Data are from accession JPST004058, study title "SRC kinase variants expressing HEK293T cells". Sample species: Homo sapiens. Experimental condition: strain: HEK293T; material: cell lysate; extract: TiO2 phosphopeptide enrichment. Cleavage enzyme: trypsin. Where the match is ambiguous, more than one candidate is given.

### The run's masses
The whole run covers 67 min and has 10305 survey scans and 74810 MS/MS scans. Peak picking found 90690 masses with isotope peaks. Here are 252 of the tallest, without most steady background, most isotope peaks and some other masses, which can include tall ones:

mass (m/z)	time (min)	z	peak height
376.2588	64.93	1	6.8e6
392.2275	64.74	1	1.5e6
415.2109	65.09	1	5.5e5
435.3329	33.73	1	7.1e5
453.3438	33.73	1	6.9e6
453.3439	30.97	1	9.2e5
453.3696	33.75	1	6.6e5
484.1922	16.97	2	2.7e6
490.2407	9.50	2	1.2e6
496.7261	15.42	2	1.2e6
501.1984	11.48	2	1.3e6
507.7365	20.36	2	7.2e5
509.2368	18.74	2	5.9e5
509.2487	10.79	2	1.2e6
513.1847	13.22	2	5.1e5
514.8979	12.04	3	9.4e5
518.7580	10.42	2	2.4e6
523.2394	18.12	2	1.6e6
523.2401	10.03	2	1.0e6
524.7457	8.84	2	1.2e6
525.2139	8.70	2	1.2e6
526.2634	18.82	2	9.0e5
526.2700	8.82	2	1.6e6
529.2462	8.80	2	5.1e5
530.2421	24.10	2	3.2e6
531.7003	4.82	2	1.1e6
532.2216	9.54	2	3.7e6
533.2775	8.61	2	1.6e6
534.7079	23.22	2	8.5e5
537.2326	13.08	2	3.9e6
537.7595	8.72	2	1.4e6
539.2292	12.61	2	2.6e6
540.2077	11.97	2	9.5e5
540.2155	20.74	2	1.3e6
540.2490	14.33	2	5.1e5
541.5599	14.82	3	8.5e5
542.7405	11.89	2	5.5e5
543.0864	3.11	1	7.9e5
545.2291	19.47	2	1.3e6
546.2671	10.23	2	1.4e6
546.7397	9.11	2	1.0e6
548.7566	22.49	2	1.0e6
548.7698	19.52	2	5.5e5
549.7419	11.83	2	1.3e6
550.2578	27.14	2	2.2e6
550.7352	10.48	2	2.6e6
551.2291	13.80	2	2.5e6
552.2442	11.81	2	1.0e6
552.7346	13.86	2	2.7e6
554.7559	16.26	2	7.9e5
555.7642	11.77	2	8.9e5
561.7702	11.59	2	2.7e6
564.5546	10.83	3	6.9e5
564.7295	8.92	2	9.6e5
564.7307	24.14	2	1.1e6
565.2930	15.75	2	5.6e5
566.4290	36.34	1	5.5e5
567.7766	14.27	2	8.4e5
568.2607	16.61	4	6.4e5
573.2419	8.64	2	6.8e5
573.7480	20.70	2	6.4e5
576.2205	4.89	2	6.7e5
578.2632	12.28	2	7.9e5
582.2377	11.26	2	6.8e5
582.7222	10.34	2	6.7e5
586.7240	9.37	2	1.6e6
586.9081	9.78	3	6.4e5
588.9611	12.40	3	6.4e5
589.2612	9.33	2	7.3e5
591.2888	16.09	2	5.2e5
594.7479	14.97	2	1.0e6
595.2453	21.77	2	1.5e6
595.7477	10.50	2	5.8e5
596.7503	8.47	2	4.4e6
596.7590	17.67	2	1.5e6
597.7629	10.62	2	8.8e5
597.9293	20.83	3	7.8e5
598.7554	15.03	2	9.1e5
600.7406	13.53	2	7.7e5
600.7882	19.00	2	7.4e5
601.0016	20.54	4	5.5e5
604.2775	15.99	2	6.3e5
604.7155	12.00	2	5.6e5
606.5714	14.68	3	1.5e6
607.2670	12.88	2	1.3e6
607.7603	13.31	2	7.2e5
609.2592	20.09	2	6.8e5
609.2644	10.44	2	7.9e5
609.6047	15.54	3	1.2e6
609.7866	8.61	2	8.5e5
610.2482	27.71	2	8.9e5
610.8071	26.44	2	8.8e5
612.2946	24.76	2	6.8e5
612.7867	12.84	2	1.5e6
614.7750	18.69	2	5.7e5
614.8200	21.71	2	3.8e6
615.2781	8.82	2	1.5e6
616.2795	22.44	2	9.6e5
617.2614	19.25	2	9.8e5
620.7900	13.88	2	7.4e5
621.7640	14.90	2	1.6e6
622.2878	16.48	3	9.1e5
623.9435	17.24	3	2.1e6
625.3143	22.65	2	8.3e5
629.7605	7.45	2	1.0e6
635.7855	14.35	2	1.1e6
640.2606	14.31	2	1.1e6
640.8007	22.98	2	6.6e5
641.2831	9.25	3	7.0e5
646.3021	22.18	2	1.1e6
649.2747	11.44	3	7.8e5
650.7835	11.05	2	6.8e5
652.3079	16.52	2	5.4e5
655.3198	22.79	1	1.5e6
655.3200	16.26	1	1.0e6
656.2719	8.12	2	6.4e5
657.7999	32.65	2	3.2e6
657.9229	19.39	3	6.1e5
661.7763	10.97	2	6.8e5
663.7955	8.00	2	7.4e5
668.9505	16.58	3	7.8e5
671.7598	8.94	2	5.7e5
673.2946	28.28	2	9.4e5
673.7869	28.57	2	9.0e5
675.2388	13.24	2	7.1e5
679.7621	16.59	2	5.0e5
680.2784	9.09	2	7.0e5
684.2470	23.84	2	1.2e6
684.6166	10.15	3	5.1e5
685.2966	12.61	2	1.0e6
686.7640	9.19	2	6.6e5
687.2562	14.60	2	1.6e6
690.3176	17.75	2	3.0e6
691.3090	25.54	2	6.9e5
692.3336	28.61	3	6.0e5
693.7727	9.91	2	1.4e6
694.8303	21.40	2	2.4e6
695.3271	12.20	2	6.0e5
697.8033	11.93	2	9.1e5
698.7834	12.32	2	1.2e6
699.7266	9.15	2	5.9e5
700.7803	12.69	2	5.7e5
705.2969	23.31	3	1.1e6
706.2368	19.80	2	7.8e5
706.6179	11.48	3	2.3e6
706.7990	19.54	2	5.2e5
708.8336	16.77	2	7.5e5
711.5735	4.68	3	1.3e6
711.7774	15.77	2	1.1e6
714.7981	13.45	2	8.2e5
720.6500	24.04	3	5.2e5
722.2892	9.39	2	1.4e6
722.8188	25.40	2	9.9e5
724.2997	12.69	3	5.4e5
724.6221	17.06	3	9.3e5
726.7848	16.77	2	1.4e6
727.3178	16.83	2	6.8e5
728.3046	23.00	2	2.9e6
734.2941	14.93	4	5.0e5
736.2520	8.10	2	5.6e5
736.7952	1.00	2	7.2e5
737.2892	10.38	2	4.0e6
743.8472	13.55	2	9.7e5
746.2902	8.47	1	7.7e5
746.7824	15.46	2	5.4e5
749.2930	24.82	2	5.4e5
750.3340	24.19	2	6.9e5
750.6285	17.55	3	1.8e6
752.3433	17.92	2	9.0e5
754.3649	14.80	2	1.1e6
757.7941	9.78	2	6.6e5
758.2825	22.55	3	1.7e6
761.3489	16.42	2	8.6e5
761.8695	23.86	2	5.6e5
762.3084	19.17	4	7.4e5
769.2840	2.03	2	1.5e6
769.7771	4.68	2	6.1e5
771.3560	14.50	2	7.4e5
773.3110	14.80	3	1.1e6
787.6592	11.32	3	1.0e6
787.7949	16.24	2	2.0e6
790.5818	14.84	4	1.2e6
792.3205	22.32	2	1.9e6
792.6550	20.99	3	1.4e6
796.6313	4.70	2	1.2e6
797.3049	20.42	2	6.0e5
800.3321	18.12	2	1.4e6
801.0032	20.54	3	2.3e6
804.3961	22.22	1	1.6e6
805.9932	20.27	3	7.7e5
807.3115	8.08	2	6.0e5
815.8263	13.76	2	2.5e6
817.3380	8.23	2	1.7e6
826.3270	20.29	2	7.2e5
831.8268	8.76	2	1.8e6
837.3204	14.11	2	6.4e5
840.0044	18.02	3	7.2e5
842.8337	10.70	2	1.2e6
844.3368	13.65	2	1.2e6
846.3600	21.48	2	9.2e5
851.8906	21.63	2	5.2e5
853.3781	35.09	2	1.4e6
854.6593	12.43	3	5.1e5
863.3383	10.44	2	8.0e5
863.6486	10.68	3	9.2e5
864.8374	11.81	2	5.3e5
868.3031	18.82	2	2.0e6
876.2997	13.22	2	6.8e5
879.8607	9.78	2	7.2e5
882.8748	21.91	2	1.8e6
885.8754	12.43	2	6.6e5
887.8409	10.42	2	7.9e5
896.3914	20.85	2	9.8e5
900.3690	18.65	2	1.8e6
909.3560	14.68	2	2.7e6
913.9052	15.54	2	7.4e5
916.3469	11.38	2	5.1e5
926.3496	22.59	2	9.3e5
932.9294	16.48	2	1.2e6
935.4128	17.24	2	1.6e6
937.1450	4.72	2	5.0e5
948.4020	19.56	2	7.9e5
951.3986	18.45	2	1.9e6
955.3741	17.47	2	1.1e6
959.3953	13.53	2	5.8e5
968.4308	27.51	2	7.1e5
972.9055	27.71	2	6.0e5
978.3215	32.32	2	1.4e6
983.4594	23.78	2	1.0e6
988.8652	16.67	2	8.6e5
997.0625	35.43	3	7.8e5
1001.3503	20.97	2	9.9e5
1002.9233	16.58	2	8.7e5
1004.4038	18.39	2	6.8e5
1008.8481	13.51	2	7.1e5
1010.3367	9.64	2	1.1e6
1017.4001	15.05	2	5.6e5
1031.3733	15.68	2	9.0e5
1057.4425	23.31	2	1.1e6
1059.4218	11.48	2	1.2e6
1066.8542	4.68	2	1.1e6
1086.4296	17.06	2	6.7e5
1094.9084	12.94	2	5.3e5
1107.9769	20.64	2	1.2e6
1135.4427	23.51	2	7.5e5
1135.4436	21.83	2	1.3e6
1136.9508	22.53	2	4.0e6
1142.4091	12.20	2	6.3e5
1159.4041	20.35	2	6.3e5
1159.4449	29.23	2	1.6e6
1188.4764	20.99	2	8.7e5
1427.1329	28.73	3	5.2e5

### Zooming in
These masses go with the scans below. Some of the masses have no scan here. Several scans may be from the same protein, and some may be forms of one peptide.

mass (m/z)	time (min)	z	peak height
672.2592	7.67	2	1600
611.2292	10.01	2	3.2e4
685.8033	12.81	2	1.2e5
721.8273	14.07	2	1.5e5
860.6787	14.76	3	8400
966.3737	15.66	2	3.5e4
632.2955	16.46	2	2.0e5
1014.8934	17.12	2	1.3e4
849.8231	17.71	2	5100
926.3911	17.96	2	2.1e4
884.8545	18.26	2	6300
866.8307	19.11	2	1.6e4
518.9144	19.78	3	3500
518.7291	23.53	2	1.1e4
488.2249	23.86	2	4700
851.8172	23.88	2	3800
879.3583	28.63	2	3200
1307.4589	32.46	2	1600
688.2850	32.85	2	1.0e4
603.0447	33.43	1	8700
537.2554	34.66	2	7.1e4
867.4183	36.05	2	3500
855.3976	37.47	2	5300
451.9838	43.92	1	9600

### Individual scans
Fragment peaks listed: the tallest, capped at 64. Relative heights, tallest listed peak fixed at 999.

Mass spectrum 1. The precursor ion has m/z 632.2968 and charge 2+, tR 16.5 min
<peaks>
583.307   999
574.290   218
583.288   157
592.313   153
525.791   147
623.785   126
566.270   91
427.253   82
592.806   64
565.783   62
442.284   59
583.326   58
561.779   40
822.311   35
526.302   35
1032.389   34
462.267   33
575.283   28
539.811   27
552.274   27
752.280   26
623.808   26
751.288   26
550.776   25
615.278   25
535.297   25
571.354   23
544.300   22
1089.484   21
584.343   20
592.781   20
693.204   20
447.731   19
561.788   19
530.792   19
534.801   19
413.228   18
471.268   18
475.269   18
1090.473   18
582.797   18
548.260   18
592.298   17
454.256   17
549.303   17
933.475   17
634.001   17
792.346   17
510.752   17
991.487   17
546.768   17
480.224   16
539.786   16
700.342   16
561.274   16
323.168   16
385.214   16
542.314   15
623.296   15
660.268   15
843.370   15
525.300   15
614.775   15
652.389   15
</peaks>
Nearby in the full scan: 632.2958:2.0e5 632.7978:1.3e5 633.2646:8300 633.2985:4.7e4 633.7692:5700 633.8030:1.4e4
Assignment: DQS[Phospho]PSRAPGLR
Chance of being right: 85%
Not ruled out: DQSPS[Phospho]RAPGLR, probability 15%
Positional isomers that this scan does not fully resolve.
From: Heme oxygenase 1 (HMOX1, P09601)
Assignments for the first candidate:
* 427.253 = y8++
* 442.284 = y4
* 510.752 = y9++
* 525.791 = y10-H3PO4++
* 565.783 = y10-H2O++
* 566.270 = y10-NH3++
* 583.307 = precursor-H3PO4++
* 623.296 = precursor-H2O++
* 623.785 = precursor-NH3++
* 652.389 = y6-NH3
* 751.288 = b6
* 822.311 = b7
* 991.487 = b10-H3PO4
* 1089.484 = b10

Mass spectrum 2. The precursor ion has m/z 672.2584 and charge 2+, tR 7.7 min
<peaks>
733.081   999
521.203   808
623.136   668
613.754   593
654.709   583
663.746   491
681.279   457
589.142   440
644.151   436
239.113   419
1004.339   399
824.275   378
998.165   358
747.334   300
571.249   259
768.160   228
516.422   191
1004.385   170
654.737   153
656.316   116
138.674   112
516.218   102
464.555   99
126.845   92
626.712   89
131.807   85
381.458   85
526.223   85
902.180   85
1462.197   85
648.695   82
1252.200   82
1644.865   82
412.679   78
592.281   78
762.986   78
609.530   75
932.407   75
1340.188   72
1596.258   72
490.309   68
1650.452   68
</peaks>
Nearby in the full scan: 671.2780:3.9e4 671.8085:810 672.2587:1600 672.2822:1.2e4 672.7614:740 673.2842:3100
Assignment: THTGENPY[Phospho]GC[Carbamidomethyl]K
Chance of being right: 90%
From: Zinc finger protein 799 (ZNF799, Q96GE5)
Assignments:
* 239.113 = b2
* 526.223 = b5
* 663.746 = precursor-NH3++
* 1004.339 = y8

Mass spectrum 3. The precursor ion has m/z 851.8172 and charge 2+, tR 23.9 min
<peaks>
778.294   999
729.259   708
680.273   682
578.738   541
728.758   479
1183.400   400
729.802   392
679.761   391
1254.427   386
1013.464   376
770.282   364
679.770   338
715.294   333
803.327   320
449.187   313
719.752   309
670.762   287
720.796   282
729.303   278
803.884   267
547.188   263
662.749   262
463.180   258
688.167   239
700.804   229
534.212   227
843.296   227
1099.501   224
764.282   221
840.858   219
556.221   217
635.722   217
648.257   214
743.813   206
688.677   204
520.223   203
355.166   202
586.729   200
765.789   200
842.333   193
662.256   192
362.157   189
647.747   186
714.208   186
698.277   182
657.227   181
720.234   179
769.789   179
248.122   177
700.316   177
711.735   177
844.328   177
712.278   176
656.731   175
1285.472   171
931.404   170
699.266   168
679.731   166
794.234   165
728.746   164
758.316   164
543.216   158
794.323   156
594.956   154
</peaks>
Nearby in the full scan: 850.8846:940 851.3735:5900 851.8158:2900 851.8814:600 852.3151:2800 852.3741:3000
Assignment: GSNYHLS[Phospho]DNDASDVE
Chance of being right: 80%
Not ruled out: GS[Phospho]NYHLSDNDASDVE, probability 5%
Positional isomers that this scan does not fully resolve.
From: Proton myo-inositol cotransporter (SLC2A13, Q96QE2)
Assignments for the first candidate:
* 362.157 = y3
* 449.187 = y4
* 520.223 = y5
* 543.216 = b10-H3PO4++
* 578.738 = b11-H3PO4++
* 679.770 = b13-H3PO4++
* 719.752 = b13-H2O++
* 720.234 = b13-NH3++
* 728.758 = b13++
* 729.259 = b13++ M+1
* 729.303 = b14-H3PO4++
* 729.802 = b14-H3PO4++ M+1
* 769.789 = b14-NH3++
* 778.294 = b14++
* 843.296 = precursor-NH3++
* 1183.400 = b10
* 1254.427 = b11

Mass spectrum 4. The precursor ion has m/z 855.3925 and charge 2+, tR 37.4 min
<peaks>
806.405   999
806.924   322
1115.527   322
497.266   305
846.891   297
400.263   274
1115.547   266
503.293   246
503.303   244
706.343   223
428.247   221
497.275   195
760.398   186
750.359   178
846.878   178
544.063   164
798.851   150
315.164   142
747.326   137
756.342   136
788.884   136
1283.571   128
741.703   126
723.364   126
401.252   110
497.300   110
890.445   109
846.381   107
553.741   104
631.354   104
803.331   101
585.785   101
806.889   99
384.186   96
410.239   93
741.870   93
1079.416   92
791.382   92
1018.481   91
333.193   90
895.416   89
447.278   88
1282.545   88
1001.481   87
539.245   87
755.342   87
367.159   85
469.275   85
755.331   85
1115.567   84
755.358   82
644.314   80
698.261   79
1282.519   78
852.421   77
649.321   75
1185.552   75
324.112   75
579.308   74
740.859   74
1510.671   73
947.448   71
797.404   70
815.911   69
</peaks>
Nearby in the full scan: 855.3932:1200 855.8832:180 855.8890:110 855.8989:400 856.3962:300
Assignment: ISNLS[Phospho]PEEEQGLWK
Chance of being right: 99%
From: Protein FAM76B (FAM76B, Q5HYJ3)
Assignments:
* 315.164 = b3
* 333.193 = y2
* 410.239 = b4-H2O
* 428.247 = b4
* 497.275 = b5-H3PO4
* 503.293 = y4
* 631.354 = y5
* 649.321 = y11-H3PO4++
* 706.343 = y12-H3PO4++
* 723.364 = b7-H3PO4
* 755.331 = y12++
* 760.398 = y6
* 798.851 = y13++
* 803.331 = b7-H2O
* 806.405 = precursor-H3PO4++
* 846.381 = precursor-H2O++
* 846.878 = precursor-NH3++
* 852.421 = b8-H3PO4
* 1018.481 = y8
* 1079.416 = b9
* 1115.527 = y9
* 1282.545 = y10

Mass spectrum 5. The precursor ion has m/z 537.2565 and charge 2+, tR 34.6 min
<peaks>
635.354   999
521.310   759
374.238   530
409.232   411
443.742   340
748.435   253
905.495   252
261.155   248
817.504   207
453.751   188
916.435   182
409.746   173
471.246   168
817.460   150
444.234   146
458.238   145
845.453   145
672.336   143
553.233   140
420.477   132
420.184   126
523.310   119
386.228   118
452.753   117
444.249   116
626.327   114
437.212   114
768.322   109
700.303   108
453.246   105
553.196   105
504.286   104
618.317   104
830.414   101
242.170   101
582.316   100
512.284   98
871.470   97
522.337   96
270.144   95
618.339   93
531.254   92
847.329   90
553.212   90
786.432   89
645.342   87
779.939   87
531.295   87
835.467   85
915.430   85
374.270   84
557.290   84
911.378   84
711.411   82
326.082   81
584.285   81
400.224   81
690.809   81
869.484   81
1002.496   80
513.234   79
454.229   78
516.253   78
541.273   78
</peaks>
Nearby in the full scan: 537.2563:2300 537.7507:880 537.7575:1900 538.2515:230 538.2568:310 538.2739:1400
Assignment: ASS[Phospho]LNFLNK
Chance of being right: 80%
Not ruled out: AS[Phospho]SLNFLNK, probability 20%
Positional isomers that this scan does not fully resolve.
From: Kinesin light chain 2 (KLC2, Q9H0B6)
Assignments for the first candidate:
* 261.155 = y2
* 374.238 = y3
* 409.232 = y7-H3PO4++
* 452.753 = y8-H3PO4++
* 504.286 = y4-NH3
* 521.310 = y4
* 553.196 = b5
* 618.317 = y5-NH3
* 635.354 = y5
* 748.435 = y6
* 817.460 = y7-H3PO4
* 915.430 = y7

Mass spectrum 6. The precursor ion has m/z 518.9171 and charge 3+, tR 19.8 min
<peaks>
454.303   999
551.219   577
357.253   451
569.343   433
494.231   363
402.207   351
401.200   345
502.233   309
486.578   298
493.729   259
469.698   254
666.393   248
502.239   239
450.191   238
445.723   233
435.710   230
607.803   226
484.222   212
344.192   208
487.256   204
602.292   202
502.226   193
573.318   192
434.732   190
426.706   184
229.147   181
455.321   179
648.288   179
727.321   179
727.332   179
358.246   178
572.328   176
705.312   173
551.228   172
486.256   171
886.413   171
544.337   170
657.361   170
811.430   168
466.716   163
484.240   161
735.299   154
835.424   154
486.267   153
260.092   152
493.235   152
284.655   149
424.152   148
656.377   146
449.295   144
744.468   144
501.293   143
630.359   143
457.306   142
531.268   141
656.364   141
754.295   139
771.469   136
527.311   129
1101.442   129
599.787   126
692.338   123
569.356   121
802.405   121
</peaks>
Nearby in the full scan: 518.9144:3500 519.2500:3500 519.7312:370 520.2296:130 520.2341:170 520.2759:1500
Assignment: RKFS[Phospho]AGGDSDPPLK
Chance of being right: 90%
From: Zinc finger CCCH domain-containing protein 11A (ZC3H11A, O75152)
Assignments:
* 357.253 = y3
* 401.200 = b8-H3PO4++
* 450.191 = b8++
* 454.303 = y4
* 486.256 = precursor-H3PO4+++
* 501.293 = b4-H3PO4
* 502.233 = b10-H3PO4++
* 551.219 = b10++
* 572.328 = b5-H3PO4
* 656.364 = y6
* 727.332 = b6
* 1101.442 = b10

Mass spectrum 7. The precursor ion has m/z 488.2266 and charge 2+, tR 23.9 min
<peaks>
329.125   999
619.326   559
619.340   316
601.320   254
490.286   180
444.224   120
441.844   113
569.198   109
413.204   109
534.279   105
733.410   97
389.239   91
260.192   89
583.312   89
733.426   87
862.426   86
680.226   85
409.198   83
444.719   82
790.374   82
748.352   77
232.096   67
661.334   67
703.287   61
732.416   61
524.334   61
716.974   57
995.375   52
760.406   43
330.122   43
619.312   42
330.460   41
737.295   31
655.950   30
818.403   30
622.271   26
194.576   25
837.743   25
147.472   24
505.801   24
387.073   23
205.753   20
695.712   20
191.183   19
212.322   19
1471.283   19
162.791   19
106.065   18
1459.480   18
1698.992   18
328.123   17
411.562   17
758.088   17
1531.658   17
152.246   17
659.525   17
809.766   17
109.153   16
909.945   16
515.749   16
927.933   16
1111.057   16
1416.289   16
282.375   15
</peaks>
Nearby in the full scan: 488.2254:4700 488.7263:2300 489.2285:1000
Assignment: Y[Phospho]IETELK
Chance of being right: 99%
From: Splicing factor C9orf78 (C9orf78, Q9NZ63)
Assignments:
* 260.192 = y2
* 329.125 = a2
* 389.239 = y3
* 490.286 = y4
* 569.198 = b4-H2O
* 601.320 = y5-H2O
* 619.326 = y5
* 732.416 = y6

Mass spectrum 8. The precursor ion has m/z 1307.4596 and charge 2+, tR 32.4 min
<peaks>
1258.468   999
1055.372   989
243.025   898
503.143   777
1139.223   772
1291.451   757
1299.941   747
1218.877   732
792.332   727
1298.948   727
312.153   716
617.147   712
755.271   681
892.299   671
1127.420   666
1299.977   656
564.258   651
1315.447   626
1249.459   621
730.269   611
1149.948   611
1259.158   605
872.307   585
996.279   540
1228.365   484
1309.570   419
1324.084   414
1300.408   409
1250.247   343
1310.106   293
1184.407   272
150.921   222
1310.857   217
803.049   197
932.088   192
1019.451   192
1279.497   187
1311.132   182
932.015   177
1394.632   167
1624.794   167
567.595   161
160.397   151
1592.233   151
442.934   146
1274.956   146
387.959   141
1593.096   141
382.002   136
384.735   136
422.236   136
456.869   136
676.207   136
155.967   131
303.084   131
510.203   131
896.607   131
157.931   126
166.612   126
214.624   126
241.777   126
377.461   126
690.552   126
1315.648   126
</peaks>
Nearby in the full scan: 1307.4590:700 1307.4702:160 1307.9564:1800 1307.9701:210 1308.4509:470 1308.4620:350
Assignment: EM[Oxidation]DESLANLS[Phospho]EDEYY[Phospho]SEEER
Chance of being right: 45%
Not ruled out: EM[Oxidation]DES[Phospho]LANLSEDEYY[Phospho]SEEER, probability 10%
Positional isomers that this scan does not fully resolve.
From: Lysine-specific histone demethylase 1A (KDM1A, O60341), if the peptide is right
Assignments for the first candidate:
* 503.143 = b4-H2O
* 892.299 = y6
* 1019.451 = b9
* 1055.372 = y7
* 1184.407 = y8
* 1258.468 = precursor-H3PO4++
* 1298.948 = precursor-NH3++

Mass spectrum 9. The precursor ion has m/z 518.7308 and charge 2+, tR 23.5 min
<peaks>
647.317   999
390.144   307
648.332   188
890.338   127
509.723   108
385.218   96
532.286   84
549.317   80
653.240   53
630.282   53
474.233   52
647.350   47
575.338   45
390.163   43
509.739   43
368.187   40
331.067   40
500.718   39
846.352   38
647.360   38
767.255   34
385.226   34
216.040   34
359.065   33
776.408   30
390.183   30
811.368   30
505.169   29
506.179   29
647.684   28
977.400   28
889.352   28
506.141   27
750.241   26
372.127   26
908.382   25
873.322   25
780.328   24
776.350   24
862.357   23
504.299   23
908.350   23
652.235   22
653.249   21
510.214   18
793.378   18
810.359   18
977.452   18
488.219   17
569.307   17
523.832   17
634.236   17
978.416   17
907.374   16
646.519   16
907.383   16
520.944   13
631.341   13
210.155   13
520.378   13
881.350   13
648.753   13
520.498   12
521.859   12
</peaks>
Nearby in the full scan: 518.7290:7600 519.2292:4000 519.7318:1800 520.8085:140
Assignment: RLDFDY[Phospho]K
Chance of being right: 99%
From: Endophilin-A2 (SH3GL1, Q99961) (or a close relative)
Assignments:
* 216.040 = imm Y(ph)
* 331.067 = internal DY[Phospho]-CO
* 359.065 = internal DY[Phospho]
* 368.187 = b3-NH3
* 385.218 = b3
* 390.144 = y2
* 505.169 = y3
* 509.723 = precursor-H2O++
* 510.214 = precursor-NH3++
* 532.286 = b4
* 630.282 = b5-NH3
* 634.236 = y4-H2O
* 647.317 = b5
* 652.235 = y4
* 750.241 = y5-NH3
* 767.255 = y5
* 873.322 = b6-NH3
* 890.338 = b6

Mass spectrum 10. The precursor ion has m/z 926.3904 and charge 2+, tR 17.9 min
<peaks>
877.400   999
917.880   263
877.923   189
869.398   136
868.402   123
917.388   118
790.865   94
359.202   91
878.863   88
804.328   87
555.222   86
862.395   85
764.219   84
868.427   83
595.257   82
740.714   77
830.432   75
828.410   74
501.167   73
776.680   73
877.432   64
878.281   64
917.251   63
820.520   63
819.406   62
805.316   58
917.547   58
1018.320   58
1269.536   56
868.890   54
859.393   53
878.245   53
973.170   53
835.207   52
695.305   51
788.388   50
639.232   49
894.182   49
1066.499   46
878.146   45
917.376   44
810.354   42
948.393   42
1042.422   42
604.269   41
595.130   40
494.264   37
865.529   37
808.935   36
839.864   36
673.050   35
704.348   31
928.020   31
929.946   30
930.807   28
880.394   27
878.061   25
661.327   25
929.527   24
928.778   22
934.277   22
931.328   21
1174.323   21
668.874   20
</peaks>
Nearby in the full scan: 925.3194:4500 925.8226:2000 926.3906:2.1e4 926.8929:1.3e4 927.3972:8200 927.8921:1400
Assignment: S[Phospho]SARLSQSS[Phospho]QDSSPVR
Chance of being right: 10%
Not ruled out: S[Phospho]SARLSQSSQDSS[Phospho]PVR, probability 10%; SS[Phospho]ARLSQSS[Phospho]QDSSPVR, probability 10%; SS[Phospho]ARLSQSSQDSS[Phospho]PVR, probability 10%
Positional isomers that this scan does not fully resolve.
From: Histone acetyltransferase KAT7 (KAT7, O95251), if the peptide is right
Assignments for the first candidate:
* 595.257 = b5
* 788.388 = y7
* 790.865 = y14-NH3++
* 810.354 = b7
* 877.400 = precursor-H3PO4++
* 917.376 = precursor-H2O++
* 917.880 = precursor-NH3++
* 1042.422 = y9

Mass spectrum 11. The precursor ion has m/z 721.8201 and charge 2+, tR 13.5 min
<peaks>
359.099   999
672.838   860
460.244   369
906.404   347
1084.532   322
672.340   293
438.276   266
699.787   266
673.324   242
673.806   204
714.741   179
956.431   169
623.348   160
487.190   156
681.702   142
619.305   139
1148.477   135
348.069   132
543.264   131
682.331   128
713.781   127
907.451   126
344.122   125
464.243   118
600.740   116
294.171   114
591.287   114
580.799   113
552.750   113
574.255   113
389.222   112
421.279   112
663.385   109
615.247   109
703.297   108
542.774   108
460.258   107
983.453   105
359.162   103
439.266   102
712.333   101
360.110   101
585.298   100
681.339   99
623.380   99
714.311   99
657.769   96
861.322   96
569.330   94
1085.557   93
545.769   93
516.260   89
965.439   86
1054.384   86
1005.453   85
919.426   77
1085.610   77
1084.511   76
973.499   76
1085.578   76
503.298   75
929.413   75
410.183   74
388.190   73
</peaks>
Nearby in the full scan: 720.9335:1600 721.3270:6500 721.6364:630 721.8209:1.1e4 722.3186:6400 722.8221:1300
Assignment: SPSSGSGGGGPKPY[Phospho]K
Chance of being right: 50%
From: Zinc finger protein 777 (ZNF777, Q9ULD5), if the peptide is right
Assignments:
* 359.162 = b4
* 487.190 = y3
* 672.838 = precursor-H3PO4++
* 712.333 = y5
* 956.431 = b12

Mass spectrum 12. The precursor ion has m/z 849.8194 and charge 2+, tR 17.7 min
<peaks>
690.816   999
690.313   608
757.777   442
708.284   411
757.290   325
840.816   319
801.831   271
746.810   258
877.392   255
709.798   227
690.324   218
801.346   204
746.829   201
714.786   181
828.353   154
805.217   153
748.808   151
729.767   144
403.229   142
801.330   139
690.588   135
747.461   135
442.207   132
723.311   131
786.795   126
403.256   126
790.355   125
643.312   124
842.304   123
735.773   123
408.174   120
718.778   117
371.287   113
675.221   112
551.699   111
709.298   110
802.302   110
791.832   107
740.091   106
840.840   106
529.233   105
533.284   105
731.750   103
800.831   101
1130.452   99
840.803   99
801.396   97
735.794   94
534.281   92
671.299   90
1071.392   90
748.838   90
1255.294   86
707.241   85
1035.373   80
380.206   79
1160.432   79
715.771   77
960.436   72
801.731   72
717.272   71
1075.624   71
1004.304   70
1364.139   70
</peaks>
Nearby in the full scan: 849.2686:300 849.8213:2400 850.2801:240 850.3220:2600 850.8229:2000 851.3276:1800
Assignment: QGPPC[Carbamidomethyl]S[Phospho]DSEEEVER
Chance of being right: 90%
From: Ribosomal RNA-processing protein 8 (RRP8, O43159)
Assignments:
* 403.229 = y3
* 643.312 = y5-H2O
* 708.284 = y12-H3PO4++
* 757.290 = y12++
* 790.355 = y6
* 800.831 = precursor-H3PO4++
* 801.330 = precursor-H3PO4++ M+1
* 805.217 = b7-NH3
* 840.816 = precursor-H2O++
* 877.392 = y7

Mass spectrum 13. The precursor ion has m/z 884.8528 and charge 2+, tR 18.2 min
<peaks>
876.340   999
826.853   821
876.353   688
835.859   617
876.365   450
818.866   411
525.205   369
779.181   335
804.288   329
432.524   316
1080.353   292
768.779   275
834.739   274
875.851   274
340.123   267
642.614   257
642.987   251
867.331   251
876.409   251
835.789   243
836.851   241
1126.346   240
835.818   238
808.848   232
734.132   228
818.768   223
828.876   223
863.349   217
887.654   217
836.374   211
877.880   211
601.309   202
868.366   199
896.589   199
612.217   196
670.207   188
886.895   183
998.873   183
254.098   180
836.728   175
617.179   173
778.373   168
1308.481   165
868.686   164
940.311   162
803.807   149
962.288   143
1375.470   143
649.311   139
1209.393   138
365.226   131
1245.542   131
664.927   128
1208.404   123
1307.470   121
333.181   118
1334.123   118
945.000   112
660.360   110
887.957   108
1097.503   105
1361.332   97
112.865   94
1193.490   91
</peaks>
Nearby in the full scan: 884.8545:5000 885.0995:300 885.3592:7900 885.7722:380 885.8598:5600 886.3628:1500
Assignment: DHSS[Phospho]QSEEEVVEGEK
Chance of being right: 75%
Not ruled out: DHSSQS[Phospho]EEEVVEGEK, probability 10%
Positional isomers that this scan does not fully resolve.
From: BCL2/adenovirus E1B 19 kDa protein-interacting protein 3-like (BNIP3L, O60238)
Assignments for the first candidate:
* 333.181 = y3
* 340.123 = b3
* 660.360 = y6
* 835.859 = precursor-H3PO4++
* 875.851 = precursor-H2O++
* 876.340 = precursor-NH3++
* 962.288 = b8-H2O
* 1208.404 = b10
* 1245.542 = y11-NH3
* 1307.470 = b11
* 1308.481 = b11 M+1

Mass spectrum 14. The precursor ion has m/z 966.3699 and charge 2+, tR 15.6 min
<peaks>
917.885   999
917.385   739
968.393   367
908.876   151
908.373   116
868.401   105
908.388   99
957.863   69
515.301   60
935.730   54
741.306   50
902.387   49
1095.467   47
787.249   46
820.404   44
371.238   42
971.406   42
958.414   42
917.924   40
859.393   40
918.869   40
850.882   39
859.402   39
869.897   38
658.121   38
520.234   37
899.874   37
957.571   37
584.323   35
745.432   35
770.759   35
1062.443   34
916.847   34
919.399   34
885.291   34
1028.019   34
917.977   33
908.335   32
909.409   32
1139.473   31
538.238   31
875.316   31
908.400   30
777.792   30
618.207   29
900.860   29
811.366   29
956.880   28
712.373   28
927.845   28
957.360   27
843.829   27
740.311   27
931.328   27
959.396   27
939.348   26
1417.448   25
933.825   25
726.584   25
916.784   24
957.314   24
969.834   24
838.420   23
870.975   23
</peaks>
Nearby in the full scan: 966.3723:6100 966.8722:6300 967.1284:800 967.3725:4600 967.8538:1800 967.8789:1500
Assignment: SSARLS[Phospho]QS[Phospho]SQDSS[Phospho]PVR
Chance of being right: 20%
Not ruled out: SSARLS[Phospho]QSS[Phospho]QDSS[Phospho]PVR, probability 15%; SSARLS[Phospho]QSSQDS[Phospho]S[Phospho]PVR, probability 15%; SSARLSQS[Phospho]S[Phospho]QDSS[Phospho]PVR, probability 5%
Positional isomers that this scan does not fully resolve.
From: Histone acetyltransferase KAT7 (KAT7, O95251), if the peptide is right
Assignments for the first candidate:
* 371.238 = y3
* 515.301 = b5
* 520.234 = y4-H2O
* 538.238 = y4
* 584.323 = b6-H3PO4
* 712.373 = b7-H3PO4
* 740.311 = y6
* 843.829 = y13++
* 917.385 = precursor-H3PO4++
* 917.885 = precursor-H3PO4++ M+1
* 957.360 = precursor-H2O++
* 957.863 = precursor-NH3++
* 1417.448 = y11

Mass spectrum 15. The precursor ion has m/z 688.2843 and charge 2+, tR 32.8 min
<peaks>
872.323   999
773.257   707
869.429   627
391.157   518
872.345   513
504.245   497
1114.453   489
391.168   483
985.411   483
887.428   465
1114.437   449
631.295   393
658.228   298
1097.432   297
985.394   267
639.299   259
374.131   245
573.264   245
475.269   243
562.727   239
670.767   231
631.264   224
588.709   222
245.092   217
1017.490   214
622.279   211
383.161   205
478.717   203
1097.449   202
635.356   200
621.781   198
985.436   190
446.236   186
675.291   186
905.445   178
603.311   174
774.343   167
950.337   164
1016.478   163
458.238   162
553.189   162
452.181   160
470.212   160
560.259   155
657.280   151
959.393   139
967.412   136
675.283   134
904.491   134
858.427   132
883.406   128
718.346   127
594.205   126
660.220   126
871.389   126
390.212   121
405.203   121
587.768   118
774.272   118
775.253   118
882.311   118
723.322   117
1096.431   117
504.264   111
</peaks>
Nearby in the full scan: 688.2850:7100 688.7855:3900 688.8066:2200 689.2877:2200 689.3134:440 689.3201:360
Assignment: NFELVDSS[Phospho]PC[Carbamidomethyl]K
Chance of being right: 90%
Not ruled out: NFELVDS[Phospho]SPC[Carbamidomethyl]K, probability 10%
Positional isomers that this scan does not fully resolve.
From: Serine/threonine-protein kinase greatwall (MASTL, Q96GX5)
Assignments for the first candidate:
* 245.092 = b2-NH3
* 374.131 = b3-NH3
* 391.157 = b3
* 504.245 = b4
* 553.189 = y4-H2O
* 560.259 = y5-H3PO4
* 603.311 = b5
* 631.264 = y10++
* 639.299 = precursor-H3PO4++
* 658.228 = y5
* 675.283 = y6-H3PO4
* 718.346 = b6
* 773.257 = y6
* 774.343 = y7-H3PO4
* 872.323 = y7
* 887.428 = y8-H3PO4
* 985.411 = y8
* 1016.478 = y9-H3PO4
* 1096.431 = y9-H2O
* 1097.432 = y9-NH3
* 1114.453 = y9

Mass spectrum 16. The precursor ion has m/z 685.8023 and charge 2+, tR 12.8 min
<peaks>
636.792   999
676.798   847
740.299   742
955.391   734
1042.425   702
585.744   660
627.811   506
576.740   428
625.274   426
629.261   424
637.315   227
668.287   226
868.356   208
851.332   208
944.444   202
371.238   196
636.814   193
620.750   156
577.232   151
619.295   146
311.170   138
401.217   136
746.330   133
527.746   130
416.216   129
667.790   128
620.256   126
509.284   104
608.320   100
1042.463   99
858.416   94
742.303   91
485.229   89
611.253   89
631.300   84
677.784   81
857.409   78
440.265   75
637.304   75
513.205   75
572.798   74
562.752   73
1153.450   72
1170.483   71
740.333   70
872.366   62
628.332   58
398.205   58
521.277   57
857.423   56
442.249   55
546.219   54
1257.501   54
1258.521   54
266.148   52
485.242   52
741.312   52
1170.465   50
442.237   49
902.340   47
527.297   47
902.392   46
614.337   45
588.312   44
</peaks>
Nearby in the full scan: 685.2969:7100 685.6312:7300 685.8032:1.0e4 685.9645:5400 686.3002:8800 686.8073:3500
Assignment: LSQSSQDSS[Phospho]PVR
Chance of being right: 95%
From: Histone acetyltransferase KAT7 (KAT7, O95251)
Assignments:
* 311.170 = b3-H2O
* 371.238 = y3
* 398.205 = b4-H2O
* 416.216 = b4
* 440.265 = y4-H3PO4
* 485.229 = b5-H2O
* 513.205 = y9-NH3++
* 527.297 = y5-H3PO4
* 576.740 = y10-H2O++
* 577.232 = y10-NH3++
* 585.744 = y10++
* 620.256 = y11-H2O++
* 620.750 = y11-NH3++
* 625.274 = y5
* 629.261 = y11++
* 631.300 = b6
* 636.814 = precursor-H3PO4++
* 637.315 = precursor-H3PO4++ M+1
* 676.798 = precursor-H2O++
* 740.299 = y6
* 746.330 = b7
* 851.332 = y7-NH3
* 857.409 = y8-H3PO4
* 868.356 = y7
* 902.392 = b9-H3PO4
* 944.444 = y9-H3PO4
* 955.391 = y8
* 1042.425 = y9
* 1153.450 = y10-NH3
* 1170.483 = y10
* 1257.501 = y11

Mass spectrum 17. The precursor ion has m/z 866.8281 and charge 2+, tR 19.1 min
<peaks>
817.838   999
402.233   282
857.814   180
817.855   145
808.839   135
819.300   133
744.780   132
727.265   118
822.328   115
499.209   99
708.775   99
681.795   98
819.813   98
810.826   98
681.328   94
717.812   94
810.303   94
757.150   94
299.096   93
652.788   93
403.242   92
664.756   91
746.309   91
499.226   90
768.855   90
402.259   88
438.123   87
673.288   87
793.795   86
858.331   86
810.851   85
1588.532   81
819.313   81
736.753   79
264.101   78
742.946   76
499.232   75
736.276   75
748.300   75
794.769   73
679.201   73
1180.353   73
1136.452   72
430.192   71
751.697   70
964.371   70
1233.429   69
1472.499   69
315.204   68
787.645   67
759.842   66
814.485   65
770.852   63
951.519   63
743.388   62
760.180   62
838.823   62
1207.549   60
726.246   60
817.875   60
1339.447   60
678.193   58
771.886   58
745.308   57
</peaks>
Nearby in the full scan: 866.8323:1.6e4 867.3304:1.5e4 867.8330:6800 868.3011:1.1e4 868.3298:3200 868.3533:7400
Assignment: GSGDIS[Phospho]SDS[Phospho]IDHSPAK
Chance of being right: 40%
Not ruled out: GSGDIS[Phospho]S[Phospho]DSIDHSPAK, probability 30%; GSGDISS[Phospho]DS[Phospho]IDHSPAK, probability 10%
Positional isomers that this scan does not fully resolve.
From: Histone-lysine N-methyltransferase SUV39H2 (SUV39H2, Q9H5I1)
Assignments for the first candidate:
* 299.096 = b4-H2O
* 315.204 = y3
* 402.233 = y4
* 430.192 = b5
* 499.209 = b6-H3PO4
* 708.775 = y12++
* 744.780 = b15-H3PO4++
* 817.838 = precursor-H3PO4++
* 857.814 = precursor-H2O++
* 1136.452 = y10
* 1233.429 = b12-H3PO4

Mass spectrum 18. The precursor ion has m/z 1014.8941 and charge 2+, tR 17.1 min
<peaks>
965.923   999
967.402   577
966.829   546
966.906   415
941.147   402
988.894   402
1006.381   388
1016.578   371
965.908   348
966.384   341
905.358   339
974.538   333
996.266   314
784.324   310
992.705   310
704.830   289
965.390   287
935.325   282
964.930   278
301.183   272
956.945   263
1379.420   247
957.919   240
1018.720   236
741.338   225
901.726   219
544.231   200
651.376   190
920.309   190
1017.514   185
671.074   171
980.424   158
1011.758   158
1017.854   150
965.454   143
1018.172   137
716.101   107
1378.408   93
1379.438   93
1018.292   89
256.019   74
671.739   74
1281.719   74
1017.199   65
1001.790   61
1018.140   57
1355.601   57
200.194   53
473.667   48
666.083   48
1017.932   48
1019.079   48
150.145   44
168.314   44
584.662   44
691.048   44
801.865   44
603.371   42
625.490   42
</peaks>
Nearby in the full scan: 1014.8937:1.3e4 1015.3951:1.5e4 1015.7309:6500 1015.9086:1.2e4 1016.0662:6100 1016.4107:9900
Assignment: GY[Phospho]TSDSEVY[Phospho]TDHGRPGK
Chance of being right: 30%
Not ruled out: GYTS[Phospho]DSEVY[Phospho]TDHGRPGK, probability 5%
Positional isomers that this scan does not fully resolve.
From: Golgi-specific brefeldin A-resistance guanine nucleotide exchange factor 1 (GBF1, Q92538), if the peptide is right
Assignments for the first candidate:
* 301.183 = y3
* 651.376 = y6
* 965.908 = precursor-H3PO4++
* 1006.381 = precursor-NH3++
* 1378.408 = b11

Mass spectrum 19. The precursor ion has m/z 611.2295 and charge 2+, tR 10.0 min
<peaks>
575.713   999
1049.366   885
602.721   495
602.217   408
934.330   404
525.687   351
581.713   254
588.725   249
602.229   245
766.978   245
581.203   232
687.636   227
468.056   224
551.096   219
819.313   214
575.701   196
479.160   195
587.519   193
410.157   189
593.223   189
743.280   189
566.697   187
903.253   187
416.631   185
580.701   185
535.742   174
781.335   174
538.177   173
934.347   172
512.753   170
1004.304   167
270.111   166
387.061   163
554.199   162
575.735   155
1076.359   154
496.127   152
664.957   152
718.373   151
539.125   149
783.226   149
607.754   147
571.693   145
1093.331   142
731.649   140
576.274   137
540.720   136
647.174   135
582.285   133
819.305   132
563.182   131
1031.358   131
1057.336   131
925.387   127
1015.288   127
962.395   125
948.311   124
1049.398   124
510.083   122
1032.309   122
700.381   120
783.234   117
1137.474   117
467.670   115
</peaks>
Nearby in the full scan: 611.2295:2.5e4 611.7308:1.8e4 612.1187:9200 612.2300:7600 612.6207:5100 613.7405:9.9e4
Assignment: ATDDY[Phospho]HYEK
Chance of being right: 99%
From: Splicing factor C9orf78 (C9orf78, Q9NZ63)
Assignments:
* 270.111 = b3-H2O
* 410.157 = y5++
* 467.670 = y6++
* 496.127 = internal DY[Phospho]H
* 538.177 = b8++
* 566.697 = y8-H2O++
* 575.713 = y8++
* 576.274 = y4
* 602.217 = precursor-H2O++
* 602.721 = precursor-NH3++
* 783.234 = b6
* 819.305 = y5
* 934.330 = y6
* 1031.358 = y7-H2O
* 1049.366 = y7
* 1057.336 = b8-H2O

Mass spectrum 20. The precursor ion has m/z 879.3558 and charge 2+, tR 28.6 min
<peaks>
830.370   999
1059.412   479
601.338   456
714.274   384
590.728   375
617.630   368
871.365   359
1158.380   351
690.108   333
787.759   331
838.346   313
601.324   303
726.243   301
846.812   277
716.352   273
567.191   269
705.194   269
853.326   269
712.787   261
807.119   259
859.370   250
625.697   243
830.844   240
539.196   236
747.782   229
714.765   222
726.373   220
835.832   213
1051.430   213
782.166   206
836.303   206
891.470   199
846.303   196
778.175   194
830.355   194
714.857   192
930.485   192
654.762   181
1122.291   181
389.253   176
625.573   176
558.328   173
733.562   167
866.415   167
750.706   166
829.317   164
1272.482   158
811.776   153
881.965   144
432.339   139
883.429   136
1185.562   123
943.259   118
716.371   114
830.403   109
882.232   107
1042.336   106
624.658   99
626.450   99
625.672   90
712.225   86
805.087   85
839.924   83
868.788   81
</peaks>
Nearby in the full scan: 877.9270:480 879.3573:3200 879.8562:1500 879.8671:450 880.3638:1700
Assignment: SKSDS[Phospho]Y[Phospho]TLDPDTLR
Chance of being right: 35%
Not ruled out: SKS[Phospho]DSY[Phospho]TLDPDTLR, probability 30%; S[Phospho]KSDSY[Phospho]TLDPDTLR, probability 10%; S[Phospho]KSDS[Phospho]YTLDPDTLR, probability 5%
Positional isomers that this scan does not fully resolve.
From: E3 ubiquitin-protein ligase MYCBP2 (MYCBP2, O75592), if the peptide is right
Assignments for the first candidate:
* 389.253 = y3
* 601.324 = y5
* 716.352 = y6
* 830.370 = precursor-H3PO4++
* 835.832 = y13++
* 930.485 = y8
* 1042.336 = b8
* 1059.412 = b9-H3PO4

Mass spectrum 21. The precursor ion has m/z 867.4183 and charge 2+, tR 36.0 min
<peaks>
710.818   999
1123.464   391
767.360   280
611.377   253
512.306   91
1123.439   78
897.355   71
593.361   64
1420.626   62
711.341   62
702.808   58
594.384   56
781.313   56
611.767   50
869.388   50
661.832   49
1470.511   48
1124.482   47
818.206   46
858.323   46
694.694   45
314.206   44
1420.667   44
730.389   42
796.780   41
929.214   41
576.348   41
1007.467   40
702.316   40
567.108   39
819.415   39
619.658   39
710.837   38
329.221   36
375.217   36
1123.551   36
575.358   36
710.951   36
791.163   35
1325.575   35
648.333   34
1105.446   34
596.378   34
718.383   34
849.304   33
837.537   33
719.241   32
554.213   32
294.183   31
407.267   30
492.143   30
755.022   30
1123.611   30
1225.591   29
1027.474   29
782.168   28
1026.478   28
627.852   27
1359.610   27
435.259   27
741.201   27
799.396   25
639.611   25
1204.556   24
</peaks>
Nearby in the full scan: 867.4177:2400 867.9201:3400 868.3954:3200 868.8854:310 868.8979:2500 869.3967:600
Assignment: TVLPTVPES[Phospho]PEEEVK
Chance of being right: 99%
From: Zinc finger CCCH domain-containing protein 11A (ZC3H11A, O75152)
Assignments:
* 314.206 = b3
* 512.306 = b5
* 593.361 = b6-H2O
* 611.377 = b6
* 611.767 = y10++
* 661.832 = y12-H3PO4++
* 710.818 = y12++
* 767.360 = y13++
* 897.355 = y7
* 1105.446 = y9-H2O
* 1123.464 = y9
* 1225.591 = y11-H3PO4
* 1359.610 = b12
* 1420.626 = y12

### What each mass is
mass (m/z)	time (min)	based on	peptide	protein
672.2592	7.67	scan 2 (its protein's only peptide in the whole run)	THTGENPY[Phospho]GC[Carbamidomethyl]K	ZNF799 (rests on one peptide)
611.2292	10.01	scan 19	ATDDY[Phospho]HYEK	C9orf78
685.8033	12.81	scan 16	LSQSSQDSS[Phospho]PVR	KAT7
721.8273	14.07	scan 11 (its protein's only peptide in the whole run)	SPSSGSGGGGPKPY[Phospho]K (uncertain)	ZNF777, if the peptide is right (rests on one peptide)
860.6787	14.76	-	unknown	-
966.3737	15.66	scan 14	SSARLS[Phospho]QS[Phospho]SQDSS[Phospho]PVR (only a guess)	KAT7, if the peptide is right
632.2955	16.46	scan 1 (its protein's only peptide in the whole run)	DQS[Phospho]PSRAPGLR (site uncertain)	HMOX1 (rests on one peptide)
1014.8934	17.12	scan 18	GY[Phospho]TSDSEVY[Phospho]TDHGRPGK (only a guess)	GBF1, if the peptide is right
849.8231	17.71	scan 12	QGPPC[Carbamidomethyl]S[Phospho]DSEEEVER	RRP8
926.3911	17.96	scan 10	S[Phospho]SARLSQSS[Phospho]QDSSPVR (only a guess)	KAT7, if the peptide is right
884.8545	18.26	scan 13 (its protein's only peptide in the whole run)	DHSS[Phospho]QSEEEVVEGEK (site uncertain)	BNIP3L (rests on one peptide)
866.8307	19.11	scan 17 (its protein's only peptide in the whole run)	GSGDIS[Phospho]SDS[Phospho]IDHSPAK (site uncertain)	SUV39H2 (rests on one peptide)
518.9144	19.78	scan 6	RKFS[Phospho]AGGDSDPPLK	ZC3H11A
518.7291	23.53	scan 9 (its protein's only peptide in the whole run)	RLDFDY[Phospho]K	SH3GL1 (or a close relative) (rests on one peptide)
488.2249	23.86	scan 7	Y[Phospho]IETELK	C9orf78
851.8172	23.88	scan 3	GSNYHLS[Phospho]DNDASDVE (site uncertain)	SLC2A13
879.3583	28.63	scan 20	SKSDS[Phospho]Y[Phospho]TLDPDTLR (only a guess)	MYCBP2, if the peptide is right
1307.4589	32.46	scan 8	EM[Oxidation]DESLANLS[Phospho]EDEYY[Phospho]SEEER (only a guess)	KDM1A, if the peptide is right
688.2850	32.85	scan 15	NFELVDSS[Phospho]PC[Carbamidomethyl]K (site uncertain)	MASTL
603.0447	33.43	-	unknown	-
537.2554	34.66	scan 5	ASS[Phospho]LNFLNK (site uncertain)	KLC2
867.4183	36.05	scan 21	TVLPTVPES[Phospho]PEEEVK	ZC3H11A
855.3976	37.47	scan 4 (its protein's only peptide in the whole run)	ISNLS[Phospho]PEEEQGLWK	FAM76B (rests on one peptide)
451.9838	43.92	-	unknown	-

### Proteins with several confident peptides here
- Scans 6 and 21: 2 peptides of Zinc finger CCCH domain-containing protein 11A (ZC3H11A, O75152). These scans cover residues 100-114 and 287-300 of its 810 residues.
- Scans 7 and 19: 2 peptides of Splicing factor C9orf78 (C9orf78, Q9NZ63). These scans cover residues 118-124 and 273-281 of its 289 residues.